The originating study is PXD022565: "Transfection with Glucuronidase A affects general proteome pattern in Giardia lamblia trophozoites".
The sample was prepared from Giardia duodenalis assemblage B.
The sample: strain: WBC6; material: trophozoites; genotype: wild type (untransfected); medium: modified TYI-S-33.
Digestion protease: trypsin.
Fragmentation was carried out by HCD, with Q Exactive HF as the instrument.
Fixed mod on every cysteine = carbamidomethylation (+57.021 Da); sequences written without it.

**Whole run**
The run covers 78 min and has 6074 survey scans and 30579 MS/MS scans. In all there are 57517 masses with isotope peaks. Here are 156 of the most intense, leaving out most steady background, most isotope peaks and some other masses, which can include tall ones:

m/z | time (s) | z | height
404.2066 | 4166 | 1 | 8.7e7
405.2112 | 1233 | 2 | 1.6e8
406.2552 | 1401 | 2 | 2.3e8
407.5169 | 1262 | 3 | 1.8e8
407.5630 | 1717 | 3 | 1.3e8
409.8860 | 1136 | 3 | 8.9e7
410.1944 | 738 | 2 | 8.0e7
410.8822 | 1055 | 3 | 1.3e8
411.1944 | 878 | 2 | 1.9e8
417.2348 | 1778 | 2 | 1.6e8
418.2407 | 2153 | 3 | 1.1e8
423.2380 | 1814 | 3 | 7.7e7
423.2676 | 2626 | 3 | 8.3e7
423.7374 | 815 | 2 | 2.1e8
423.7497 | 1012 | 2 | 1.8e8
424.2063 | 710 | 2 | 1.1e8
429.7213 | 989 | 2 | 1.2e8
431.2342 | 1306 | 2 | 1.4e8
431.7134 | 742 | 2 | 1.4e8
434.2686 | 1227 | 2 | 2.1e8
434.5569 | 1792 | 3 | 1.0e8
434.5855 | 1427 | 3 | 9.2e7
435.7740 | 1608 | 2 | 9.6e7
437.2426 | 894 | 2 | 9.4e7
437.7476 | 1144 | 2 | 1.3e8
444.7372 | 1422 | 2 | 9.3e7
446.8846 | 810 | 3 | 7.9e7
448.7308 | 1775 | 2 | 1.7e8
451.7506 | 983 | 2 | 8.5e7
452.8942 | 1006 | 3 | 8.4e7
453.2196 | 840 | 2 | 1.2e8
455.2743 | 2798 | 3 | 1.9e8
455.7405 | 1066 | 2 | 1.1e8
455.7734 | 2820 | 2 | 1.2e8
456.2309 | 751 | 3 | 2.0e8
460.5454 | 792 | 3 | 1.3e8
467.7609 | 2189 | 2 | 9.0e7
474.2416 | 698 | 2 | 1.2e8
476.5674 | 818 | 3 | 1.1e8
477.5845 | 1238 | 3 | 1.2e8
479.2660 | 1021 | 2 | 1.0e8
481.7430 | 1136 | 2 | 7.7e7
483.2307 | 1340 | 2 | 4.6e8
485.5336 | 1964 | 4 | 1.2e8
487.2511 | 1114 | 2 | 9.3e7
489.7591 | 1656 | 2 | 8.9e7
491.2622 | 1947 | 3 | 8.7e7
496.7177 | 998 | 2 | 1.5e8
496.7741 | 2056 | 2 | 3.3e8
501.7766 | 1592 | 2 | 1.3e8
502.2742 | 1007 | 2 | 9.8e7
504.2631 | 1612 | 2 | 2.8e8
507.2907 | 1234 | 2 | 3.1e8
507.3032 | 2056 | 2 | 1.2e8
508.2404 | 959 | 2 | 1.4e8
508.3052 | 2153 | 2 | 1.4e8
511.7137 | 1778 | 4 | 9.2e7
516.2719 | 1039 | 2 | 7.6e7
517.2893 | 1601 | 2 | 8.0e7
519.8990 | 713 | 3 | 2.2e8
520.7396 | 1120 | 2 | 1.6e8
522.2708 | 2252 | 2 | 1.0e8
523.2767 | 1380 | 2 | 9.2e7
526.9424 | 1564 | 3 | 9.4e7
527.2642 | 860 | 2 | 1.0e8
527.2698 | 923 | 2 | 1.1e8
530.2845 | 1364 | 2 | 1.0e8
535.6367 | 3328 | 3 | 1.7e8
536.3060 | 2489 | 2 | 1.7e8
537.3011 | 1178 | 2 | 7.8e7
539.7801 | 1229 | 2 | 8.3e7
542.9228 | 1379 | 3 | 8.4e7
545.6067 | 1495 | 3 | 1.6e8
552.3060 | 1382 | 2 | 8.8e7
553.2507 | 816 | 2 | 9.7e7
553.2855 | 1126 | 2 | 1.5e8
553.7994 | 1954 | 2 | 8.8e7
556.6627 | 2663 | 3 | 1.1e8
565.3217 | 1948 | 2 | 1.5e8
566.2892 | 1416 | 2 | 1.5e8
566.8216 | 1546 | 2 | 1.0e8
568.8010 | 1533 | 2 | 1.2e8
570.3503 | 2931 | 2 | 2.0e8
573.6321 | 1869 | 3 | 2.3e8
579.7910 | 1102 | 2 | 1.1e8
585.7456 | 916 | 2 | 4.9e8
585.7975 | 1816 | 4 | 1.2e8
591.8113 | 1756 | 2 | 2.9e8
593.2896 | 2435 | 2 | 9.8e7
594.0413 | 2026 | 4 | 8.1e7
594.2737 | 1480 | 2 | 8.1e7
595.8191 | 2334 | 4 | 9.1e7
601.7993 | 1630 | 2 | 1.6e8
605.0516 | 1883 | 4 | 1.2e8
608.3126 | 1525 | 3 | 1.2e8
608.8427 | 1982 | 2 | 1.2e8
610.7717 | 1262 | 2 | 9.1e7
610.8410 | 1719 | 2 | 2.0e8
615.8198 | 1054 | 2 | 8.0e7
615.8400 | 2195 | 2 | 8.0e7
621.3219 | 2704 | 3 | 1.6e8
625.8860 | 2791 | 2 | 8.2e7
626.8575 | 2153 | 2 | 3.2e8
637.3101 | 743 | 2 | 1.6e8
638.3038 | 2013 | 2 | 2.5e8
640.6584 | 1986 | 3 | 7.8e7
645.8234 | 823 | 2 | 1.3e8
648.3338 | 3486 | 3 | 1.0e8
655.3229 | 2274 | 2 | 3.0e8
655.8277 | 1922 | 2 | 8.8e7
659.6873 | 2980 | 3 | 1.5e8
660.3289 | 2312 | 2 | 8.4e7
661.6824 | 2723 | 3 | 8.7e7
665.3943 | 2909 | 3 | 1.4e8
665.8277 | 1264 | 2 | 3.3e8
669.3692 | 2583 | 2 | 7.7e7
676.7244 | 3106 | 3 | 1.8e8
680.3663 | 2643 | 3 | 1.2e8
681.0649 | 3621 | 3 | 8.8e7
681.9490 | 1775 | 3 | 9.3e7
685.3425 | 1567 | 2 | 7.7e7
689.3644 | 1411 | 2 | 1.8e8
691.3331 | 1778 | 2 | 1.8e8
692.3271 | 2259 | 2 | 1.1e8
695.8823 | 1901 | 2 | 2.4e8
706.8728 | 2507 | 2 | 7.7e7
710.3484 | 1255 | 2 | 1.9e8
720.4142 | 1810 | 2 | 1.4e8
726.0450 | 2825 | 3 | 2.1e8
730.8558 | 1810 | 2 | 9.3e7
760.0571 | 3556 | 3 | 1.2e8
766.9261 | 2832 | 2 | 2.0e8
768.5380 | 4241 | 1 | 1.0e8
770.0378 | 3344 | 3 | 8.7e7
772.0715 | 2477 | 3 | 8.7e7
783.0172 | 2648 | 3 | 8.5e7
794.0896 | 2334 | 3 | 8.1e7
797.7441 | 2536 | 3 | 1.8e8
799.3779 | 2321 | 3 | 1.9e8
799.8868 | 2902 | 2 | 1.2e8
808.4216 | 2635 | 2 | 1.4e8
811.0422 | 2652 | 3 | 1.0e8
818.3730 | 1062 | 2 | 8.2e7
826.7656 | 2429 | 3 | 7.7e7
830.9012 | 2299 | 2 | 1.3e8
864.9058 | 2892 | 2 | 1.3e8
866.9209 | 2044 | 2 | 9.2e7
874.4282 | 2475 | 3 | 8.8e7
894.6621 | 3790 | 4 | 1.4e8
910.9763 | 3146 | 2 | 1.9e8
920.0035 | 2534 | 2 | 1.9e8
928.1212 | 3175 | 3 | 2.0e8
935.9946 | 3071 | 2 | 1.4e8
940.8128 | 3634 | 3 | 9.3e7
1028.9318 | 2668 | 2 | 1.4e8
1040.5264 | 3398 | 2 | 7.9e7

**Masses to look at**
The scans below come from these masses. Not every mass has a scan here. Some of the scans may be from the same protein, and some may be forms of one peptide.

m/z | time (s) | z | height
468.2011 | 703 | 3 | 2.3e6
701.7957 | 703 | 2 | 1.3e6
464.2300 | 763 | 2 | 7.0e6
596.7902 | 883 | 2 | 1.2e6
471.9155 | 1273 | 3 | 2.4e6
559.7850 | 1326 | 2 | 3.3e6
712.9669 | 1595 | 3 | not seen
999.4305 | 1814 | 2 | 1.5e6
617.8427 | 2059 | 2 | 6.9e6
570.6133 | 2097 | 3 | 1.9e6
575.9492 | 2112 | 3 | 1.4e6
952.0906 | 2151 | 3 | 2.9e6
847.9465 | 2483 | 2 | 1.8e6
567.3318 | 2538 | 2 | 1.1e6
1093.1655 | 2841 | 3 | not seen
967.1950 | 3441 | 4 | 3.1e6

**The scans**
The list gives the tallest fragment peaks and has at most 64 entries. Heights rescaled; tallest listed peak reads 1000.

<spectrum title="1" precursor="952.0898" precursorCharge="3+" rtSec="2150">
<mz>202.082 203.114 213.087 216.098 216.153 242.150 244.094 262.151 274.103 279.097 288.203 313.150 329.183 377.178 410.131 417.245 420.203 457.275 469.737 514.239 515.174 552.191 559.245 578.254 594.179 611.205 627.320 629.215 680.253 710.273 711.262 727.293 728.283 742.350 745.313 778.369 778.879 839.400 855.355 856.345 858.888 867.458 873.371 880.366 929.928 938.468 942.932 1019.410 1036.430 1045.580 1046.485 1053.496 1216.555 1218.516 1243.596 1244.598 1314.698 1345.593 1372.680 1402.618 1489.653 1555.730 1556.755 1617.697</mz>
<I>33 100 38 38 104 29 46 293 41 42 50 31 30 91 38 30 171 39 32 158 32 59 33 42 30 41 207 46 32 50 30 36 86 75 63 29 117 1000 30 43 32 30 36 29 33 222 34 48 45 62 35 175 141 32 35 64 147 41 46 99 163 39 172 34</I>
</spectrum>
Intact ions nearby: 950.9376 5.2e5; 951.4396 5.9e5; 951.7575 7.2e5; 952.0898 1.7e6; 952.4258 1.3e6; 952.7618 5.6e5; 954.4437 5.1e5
Candidate: GEGSNSNVQYSLQSGEYDVPDIHDSR isolated at M+1
Confidence: 0.98
Matched peaks: y2 = 262.151, y3 = 377.178, y4 = 514.239, y5 = 627.320, y6 = 742.350, y7 = 839.400, y7++ = 420.203, y8 = 938.468, y8++ = 469.737, y9 = 1053.496, y10 = 1216.555, y11 = 1345.593, y12 = 1402.618, y13 = 1489.653, y14 = 1617.697, b3 = 244.094, b8 = 745.313, b9 = 873.371, b10 = 1036.430, b6-NH3 = 515.174, b7-NH3 = 629.215, b8-H2O = 727.293, b8-NH3 = 728.283, b9-H2O = 855.355, b9-NH3 = 856.345, b10-NH3 = 1019.410, a3 = 216.098, internal-SN = 202.082, internal-PD = 213.087, internal-LQ = 242.150, internal-EGS = 274.103, internal-YD = 279.097, internal-SLQ = 329.183, internal-PDIHD = 578.254

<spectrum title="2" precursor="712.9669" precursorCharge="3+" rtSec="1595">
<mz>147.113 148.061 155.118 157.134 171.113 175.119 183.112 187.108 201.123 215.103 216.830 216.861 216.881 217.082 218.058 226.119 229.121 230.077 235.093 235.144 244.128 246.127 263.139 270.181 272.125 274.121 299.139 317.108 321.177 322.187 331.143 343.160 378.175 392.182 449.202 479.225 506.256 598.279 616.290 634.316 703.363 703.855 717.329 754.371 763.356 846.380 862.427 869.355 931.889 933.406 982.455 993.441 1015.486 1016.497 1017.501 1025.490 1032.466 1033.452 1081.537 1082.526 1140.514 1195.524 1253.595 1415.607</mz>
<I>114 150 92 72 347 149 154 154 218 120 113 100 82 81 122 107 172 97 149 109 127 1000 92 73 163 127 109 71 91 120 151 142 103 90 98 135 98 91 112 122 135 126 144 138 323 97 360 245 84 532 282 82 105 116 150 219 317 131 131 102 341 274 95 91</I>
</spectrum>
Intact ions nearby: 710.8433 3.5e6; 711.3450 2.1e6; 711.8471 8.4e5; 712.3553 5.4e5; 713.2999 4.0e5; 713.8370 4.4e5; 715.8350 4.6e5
Candidate: CLGCETGYYVSETHTCAK isolated at M+1
Confidence: 0.99
Matched peaks: y1 = 147.113, y3 = 378.175, y4 = 479.225, y5 = 616.290, y6 = 717.329, y7 = 846.380, y8 = 933.406, y9 = 1032.466, y10 = 1195.524, y10++ = 598.279, y12 = 1415.607, y16++ = 931.889, b2 = 274.121, b3 = 331.143, y2-NH3 = 201.123, a2 = 246.127

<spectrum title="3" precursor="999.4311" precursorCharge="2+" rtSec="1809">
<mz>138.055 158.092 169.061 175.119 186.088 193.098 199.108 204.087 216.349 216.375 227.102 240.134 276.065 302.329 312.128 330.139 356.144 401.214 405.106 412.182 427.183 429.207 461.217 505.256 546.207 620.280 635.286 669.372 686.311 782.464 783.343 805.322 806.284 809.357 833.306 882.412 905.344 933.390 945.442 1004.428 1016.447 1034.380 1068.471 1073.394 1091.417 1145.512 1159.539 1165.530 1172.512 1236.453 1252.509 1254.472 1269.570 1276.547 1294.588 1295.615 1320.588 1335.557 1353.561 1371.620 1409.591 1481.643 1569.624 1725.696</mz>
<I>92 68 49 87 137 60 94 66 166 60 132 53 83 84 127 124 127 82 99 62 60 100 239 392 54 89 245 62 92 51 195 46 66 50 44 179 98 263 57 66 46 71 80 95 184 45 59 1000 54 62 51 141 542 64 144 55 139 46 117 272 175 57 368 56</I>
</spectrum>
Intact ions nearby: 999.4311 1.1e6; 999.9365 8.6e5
Candidate: NASGVCDEPGEVYDGCIR
Confidence: 0.90
Matched peaks: y1 = 175.119, y4 = 505.256, y5 = 620.280, y6 = 783.343, y7 = 882.412, y9 = 1068.471, y10 = 1165.530, y11 = 1294.588, y12 = 1409.591, y13 = 1569.624, y15 = 1725.696, b2 = 186.088, b4 = 330.139, b5 = 429.207, b8 = 833.306, y11-H2O = 1276.547, y17-H2O++ = 933.390, b2-NH3 = 169.061, b4-H2O = 312.128, b5-NH3 = 412.182, a2 = 158.092, a5 = 401.214, internal-EP-CO = 199.108, internal-EP = 227.102, internal-CD = 276.065, internal-CDE = 405.106

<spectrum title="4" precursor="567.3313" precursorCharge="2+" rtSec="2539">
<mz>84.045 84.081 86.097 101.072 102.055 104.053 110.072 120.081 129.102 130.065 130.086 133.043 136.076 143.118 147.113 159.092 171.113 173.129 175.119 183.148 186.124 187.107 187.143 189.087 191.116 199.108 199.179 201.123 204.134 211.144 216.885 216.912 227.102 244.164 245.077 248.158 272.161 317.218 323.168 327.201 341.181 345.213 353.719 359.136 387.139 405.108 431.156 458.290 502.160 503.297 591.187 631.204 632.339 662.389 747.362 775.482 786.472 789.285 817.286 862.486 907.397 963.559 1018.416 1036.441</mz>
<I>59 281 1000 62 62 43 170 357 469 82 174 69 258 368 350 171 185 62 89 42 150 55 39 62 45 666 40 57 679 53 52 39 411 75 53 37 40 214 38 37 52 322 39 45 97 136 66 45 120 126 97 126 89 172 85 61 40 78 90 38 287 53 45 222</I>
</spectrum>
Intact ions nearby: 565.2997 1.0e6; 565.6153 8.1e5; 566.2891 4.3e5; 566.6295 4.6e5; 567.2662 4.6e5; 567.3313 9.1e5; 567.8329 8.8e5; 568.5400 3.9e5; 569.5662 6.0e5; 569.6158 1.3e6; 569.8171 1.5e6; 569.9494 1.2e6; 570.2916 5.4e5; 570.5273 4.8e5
Candidate: GITSLGFLPTK
Confidence: 0.99
Matched peaks: y1 = 147.113, y2 = 248.158, y3 = 345.213, y4 = 458.290, y6 = 662.389, y7 = 775.482, y9 = 963.559, b2 = 171.113, b3 = 272.161, y1-H2O = 129.102, y1-NH3 = 130.086, y3-H2O = 327.201, b4-H2O = 341.181, a2 = 143.118, a3 = 244.164, immonium K-NH3 = 84.081, immonium L/I = 86.097, immonium F = 120.081

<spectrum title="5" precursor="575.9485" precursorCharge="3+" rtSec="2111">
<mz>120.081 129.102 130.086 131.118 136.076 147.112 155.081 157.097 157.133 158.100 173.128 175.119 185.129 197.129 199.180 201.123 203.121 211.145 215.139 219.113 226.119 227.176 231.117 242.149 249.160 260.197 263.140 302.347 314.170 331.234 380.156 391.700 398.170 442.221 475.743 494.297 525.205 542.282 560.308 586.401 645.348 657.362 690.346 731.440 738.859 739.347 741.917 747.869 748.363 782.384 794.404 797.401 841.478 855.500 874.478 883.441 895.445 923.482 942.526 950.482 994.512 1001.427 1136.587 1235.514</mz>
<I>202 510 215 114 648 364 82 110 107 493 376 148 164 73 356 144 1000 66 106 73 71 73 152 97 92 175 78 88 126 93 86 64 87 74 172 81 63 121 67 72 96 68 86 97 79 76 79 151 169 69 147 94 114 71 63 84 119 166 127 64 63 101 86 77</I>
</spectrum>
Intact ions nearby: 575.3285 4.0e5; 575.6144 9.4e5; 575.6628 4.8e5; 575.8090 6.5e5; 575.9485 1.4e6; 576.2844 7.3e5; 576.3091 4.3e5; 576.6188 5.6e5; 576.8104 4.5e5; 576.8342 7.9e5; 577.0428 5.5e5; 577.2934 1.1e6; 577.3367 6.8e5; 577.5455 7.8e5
Candidate: none found

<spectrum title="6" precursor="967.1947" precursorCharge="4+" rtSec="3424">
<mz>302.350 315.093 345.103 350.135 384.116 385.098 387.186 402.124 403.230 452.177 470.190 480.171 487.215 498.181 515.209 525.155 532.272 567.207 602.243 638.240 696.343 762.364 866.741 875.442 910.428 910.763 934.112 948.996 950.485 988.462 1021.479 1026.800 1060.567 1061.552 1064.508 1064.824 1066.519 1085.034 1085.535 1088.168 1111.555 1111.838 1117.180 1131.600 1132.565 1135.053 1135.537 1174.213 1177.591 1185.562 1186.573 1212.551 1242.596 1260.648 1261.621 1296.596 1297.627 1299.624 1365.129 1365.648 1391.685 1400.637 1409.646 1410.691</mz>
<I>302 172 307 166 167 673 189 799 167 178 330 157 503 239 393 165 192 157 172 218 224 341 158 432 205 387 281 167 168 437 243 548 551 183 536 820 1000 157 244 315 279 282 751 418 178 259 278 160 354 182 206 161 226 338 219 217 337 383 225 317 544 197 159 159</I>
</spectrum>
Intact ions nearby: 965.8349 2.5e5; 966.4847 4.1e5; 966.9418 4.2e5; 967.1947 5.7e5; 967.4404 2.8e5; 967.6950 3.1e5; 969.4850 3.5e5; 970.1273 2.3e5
Candidate: no confident match

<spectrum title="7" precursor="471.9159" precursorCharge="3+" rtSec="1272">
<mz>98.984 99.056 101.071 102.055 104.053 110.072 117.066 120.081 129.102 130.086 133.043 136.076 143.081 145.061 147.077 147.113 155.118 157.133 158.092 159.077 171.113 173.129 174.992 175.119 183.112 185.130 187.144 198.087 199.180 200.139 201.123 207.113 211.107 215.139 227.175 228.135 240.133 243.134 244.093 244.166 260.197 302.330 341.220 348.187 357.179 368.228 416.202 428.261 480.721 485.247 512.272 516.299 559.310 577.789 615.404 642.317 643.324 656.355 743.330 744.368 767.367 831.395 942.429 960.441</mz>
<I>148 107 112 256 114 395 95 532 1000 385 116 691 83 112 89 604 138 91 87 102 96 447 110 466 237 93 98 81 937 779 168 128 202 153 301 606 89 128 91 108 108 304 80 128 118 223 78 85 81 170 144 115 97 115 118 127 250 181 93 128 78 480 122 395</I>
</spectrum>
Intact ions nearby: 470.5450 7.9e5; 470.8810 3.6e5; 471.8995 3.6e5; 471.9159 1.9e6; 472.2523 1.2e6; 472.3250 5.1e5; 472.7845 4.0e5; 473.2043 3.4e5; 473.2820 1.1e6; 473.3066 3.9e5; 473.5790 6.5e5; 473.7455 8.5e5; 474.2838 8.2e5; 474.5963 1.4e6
Candidate: ILNLESTSAHNSK
Confidence: 0.99
Matched peaks: y1 = 147.113, y3 = 348.187, y4 = 485.247, y6 = 643.324, y7 = 744.368, y8 = 831.395, y8++ = 416.202, y9 = 960.441, y9++ = 480.721, b2 = 227.175, b3 = 341.220, y1-H2O = 129.102, y1-NH3 = 130.086, y9-H2O = 942.429, y12-NH3++ = 642.317, a2 = 199.180, internal-NLE = 357.179, immonium E = 102.055, immonium H = 110.072

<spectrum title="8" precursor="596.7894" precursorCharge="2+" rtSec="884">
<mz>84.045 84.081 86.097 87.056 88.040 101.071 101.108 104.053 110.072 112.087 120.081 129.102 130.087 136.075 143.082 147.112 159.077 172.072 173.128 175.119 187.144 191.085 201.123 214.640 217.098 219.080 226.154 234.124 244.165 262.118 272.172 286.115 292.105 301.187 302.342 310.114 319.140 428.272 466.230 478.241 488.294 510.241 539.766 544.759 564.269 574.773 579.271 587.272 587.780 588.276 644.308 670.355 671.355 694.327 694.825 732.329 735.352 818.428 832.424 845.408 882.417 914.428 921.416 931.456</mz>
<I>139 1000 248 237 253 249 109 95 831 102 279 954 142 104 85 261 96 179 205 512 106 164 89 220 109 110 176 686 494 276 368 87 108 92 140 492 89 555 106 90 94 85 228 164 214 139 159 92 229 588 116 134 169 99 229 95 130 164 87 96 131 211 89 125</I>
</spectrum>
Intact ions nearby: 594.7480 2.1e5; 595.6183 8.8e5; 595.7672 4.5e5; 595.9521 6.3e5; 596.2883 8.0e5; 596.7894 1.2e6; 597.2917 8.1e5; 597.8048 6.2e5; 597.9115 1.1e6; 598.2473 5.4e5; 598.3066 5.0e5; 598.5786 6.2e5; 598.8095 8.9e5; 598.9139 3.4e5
Candidate: NFGTETDRPR
Confidence: 0.99
Matched peaks: y1 = 175.119, y2 = 272.172, y3 = 428.272, y8 = 931.456, y8++ = 466.230, y9++ = 539.766, b2 = 262.118, b3 = 319.140, b8 = 921.416, y8-NH3 = 914.428, a1 = 87.056, a2 = 234.124, prec-H2O++ = 587.780, prec-NH3++ = 588.276, immonium E-H2O = 84.045, immonium D = 88.040, immonium R-NH3 = 112.087, immonium F = 120.081

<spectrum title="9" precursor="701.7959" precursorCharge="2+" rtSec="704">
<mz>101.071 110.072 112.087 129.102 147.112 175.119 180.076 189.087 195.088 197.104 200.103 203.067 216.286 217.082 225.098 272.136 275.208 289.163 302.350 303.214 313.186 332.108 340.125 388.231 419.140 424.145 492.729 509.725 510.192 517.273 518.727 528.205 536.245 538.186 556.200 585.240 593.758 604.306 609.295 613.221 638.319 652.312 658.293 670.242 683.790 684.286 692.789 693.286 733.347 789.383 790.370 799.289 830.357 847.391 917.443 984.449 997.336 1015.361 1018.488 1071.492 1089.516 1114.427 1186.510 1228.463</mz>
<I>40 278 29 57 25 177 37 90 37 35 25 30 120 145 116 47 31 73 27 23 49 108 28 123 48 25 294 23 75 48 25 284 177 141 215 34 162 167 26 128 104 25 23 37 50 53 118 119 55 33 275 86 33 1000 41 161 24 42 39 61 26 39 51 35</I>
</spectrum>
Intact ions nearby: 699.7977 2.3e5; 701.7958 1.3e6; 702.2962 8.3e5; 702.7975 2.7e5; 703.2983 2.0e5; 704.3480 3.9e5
Candidate: SEDSHGGESEVNR
Confidence: 0.99
Matched peaks: y1 = 175.119, y2 = 289.163, y3 = 388.231, y4 = 517.273, y5 = 604.306, y6 = 733.347, y7 = 790.370, y8 = 847.391, y9 = 984.449, y9++ = 492.729, y10++ = 536.245, y11 = 1186.510, y11++ = 593.758, b2 = 217.082, b3 = 332.108, b4 = 419.140, b5 = 556.200, b6 = 613.221, b7 = 670.242, b8 = 799.289, b10 = 1015.361, b11 = 1114.427, b12 = 1228.463, y2-NH3 = 272.136, y8-NH3 = 830.357, y11-NH3++ = 585.240, b5-H2O = 538.186, a2 = 189.087, a5 = 528.205, prec-H2O++ = 692.789, prec-NH3++ = 693.286, internal-HG = 195.088, internal-SH-CO = 197.104, internal-DS = 203.067, internal-SH = 225.098, internal-DSH = 340.125, immonium H = 110.072, immonium R-NH3 = 112.087

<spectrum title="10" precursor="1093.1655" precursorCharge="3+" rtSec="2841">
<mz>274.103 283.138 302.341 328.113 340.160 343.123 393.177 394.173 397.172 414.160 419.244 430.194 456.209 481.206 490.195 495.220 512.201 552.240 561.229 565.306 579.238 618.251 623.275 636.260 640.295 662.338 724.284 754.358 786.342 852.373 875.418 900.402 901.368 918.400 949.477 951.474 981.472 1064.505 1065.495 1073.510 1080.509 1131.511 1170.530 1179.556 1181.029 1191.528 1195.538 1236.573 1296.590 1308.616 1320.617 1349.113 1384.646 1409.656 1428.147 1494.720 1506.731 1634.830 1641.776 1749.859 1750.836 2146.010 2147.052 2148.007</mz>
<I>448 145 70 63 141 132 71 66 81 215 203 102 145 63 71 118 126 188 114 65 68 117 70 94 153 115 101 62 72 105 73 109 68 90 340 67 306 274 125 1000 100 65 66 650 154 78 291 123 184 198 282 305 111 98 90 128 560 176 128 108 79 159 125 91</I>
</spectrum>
Candidate: SDAFSAGPANPDPSPDDKPLTMDSSIQDMLR isolated at M+2
Confidence: 0.99
Matched peaks: y3 = 419.244, y5 = 662.338, y8 = 949.477, y9 = 1064.505, y10 = 1195.538, y11 = 1296.590, y12 = 1409.656, y13 = 1506.731, y14 = 1634.830, y15 = 1749.859, y15++ = 875.418, y17++ = 981.472, y19 = 2146.010, y19++ = 1073.510, y21++ = 1179.556, y22++ = 1236.573, y24++ = 1320.617, y25++ = 1349.113, y26++ = 1384.646, y27++ = 1428.147, b3 = 274.103, b6 = 579.238, b7 = 636.260, b10 = 918.400, y11-NH3++ = 640.295, y21-H2O++ = 1170.530, b5-H2O = 490.195, b6-H2O = 561.229, b7-H2O = 618.251, b9-H2O = 786.342, b10-H2O = 900.402, b10-NH3 = 901.368, internal-PAN = 283.138, internal-PDD = 328.113, internal-GPAN = 340.160, internal-PDPS = 397.172, internal-PDDK = 456.209, internal-PANPD = 495.220, internal-PSPDD = 512.201

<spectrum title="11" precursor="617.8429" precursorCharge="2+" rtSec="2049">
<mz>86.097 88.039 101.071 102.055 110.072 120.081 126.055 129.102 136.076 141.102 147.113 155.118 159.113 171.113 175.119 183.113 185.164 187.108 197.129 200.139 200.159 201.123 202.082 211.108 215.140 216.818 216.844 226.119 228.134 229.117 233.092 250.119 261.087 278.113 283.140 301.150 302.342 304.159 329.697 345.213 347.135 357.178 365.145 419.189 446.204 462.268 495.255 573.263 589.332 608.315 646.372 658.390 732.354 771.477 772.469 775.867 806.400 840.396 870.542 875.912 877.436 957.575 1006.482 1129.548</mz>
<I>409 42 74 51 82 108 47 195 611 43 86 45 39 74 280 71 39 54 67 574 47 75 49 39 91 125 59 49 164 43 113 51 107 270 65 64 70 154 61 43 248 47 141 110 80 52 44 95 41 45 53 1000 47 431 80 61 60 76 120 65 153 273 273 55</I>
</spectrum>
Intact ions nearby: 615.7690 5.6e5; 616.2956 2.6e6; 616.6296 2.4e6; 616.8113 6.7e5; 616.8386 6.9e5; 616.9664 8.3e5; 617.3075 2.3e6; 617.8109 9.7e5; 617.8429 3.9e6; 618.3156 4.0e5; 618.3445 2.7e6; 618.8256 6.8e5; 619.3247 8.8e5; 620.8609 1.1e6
Candidate: YNSVLPVSVTR
Confidence: 0.99
Matched peaks: y1 = 175.119, y4 = 462.268, y6 = 658.390, y6++ = 329.697, y7 = 771.477, y8 = 870.542, y9 = 957.575, b2 = 278.113, b3 = 365.145, b2-NH3 = 261.087, b3-H2O = 347.135, b4-H2O = 446.204, a2 = 250.119, internal-SV-CO = 159.113, internal-VT-H2O = 183.113, internal-SV = 187.108, internal-PV = 197.129, internal-VT = 201.123, internal-NS = 202.082, internal-NSV-H2O = 283.140, internal-NSV = 301.150, immonium L/I = 86.097, immonium Y = 136.076

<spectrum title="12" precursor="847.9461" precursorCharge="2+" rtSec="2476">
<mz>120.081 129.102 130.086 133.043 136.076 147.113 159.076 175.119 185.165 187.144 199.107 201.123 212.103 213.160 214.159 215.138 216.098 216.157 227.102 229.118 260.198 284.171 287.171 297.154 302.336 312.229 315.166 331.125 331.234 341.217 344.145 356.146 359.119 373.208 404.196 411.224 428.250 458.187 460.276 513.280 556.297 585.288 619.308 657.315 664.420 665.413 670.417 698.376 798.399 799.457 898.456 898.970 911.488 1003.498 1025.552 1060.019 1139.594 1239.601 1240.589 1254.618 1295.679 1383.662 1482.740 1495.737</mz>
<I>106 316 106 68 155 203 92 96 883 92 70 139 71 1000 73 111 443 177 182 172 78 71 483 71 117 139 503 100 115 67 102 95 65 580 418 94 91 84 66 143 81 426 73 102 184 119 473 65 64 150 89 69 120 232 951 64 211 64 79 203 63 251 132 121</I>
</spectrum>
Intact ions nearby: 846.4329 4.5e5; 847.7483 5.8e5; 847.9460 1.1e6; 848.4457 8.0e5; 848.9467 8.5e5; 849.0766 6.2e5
Candidate: VLVEDNPEEPLEALK
Confidence: 0.99
Matched peaks: y1 = 147.113, y2 = 260.198, y3 = 331.234, y4 = 460.276, y6 = 670.417, y7 = 799.457, y9 = 1025.552, y9++ = 513.280, y10 = 1139.594, y11 = 1254.618, y12 = 1383.662, y13 = 1482.740, b2 = 213.160, b3 = 312.229, b5 = 556.297, y1-H2O = 129.102, y1-NH3 = 130.086, a2 = 185.165, internal-PE-CO = 199.107, internal-VE-CO = 201.123, internal-NP = 212.103, internal-PE = 227.102, internal-VE = 229.118, internal-VED = 344.145, internal-PEE = 356.146, internal-EDN = 359.119, internal-PLEA = 411.224, internal-VEDN = 458.187

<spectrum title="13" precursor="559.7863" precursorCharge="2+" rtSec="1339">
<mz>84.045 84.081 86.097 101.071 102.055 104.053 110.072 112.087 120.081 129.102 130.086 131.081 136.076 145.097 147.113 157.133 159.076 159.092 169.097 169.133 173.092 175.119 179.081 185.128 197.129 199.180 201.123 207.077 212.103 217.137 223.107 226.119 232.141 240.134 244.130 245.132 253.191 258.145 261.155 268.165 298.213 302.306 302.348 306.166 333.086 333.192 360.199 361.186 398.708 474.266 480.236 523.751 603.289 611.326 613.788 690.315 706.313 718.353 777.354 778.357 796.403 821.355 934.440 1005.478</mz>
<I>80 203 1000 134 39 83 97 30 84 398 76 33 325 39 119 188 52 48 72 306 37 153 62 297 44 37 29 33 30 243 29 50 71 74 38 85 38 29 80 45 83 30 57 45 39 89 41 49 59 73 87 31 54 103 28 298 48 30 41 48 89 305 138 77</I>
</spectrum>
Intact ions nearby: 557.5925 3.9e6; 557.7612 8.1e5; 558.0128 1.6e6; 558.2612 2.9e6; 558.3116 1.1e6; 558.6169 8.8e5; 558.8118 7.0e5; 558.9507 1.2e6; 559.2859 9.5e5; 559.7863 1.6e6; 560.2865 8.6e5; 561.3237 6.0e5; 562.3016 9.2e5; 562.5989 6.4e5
Candidate: IAIMSNENAR
Confidence: 0.99
Matched peaks: y1 = 175.119, y3 = 360.199, y5 = 603.289, y6 = 690.315, y7 = 821.355, y8 = 934.440, y9 = 1005.478, b2 = 185.128, b3 = 298.213, a2 = 157.133, immonium E-H2O = 84.045, immonium L/I = 86.097, immonium E = 102.055, immonium M = 104.053, immonium R-NH3 = 112.087

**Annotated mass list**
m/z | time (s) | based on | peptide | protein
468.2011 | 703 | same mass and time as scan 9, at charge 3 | SEDSHGGESEVNR | -
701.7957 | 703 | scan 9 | SEDSHGGESEVNR | -
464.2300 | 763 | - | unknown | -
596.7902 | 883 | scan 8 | NFGTETDRPR | -
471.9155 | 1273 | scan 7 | ILNLESTSAHNSK | -
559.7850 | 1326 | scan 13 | IAIMSNENAR | -
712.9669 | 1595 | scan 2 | CLGCETGYYVSETHTCAK isolated at M+1 | -
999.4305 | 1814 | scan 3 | NASGVCDEPGEVYDGCIR | -
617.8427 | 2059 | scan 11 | YNSVLPVSVTR | -
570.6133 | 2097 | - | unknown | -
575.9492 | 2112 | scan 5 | unknown | -
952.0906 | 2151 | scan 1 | GEGSNSNVQYSLQSGEYDVPDIHDSR isolated at M+1 | -
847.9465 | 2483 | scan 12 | VLVEDNPEEPLEALK | -
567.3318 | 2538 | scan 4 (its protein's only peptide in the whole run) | GITSLGFLPTK | Regulator of nonsense transcripts 1-like protein/ putative P-loop motif/ AAA domain protein (A0A132NY81) (rests on one peptide)
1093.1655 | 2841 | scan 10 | SDAFSAGPANPDPSPDDKPLTMDSSIQDMLR isolated at M+2 | -
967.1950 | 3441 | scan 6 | unknown | -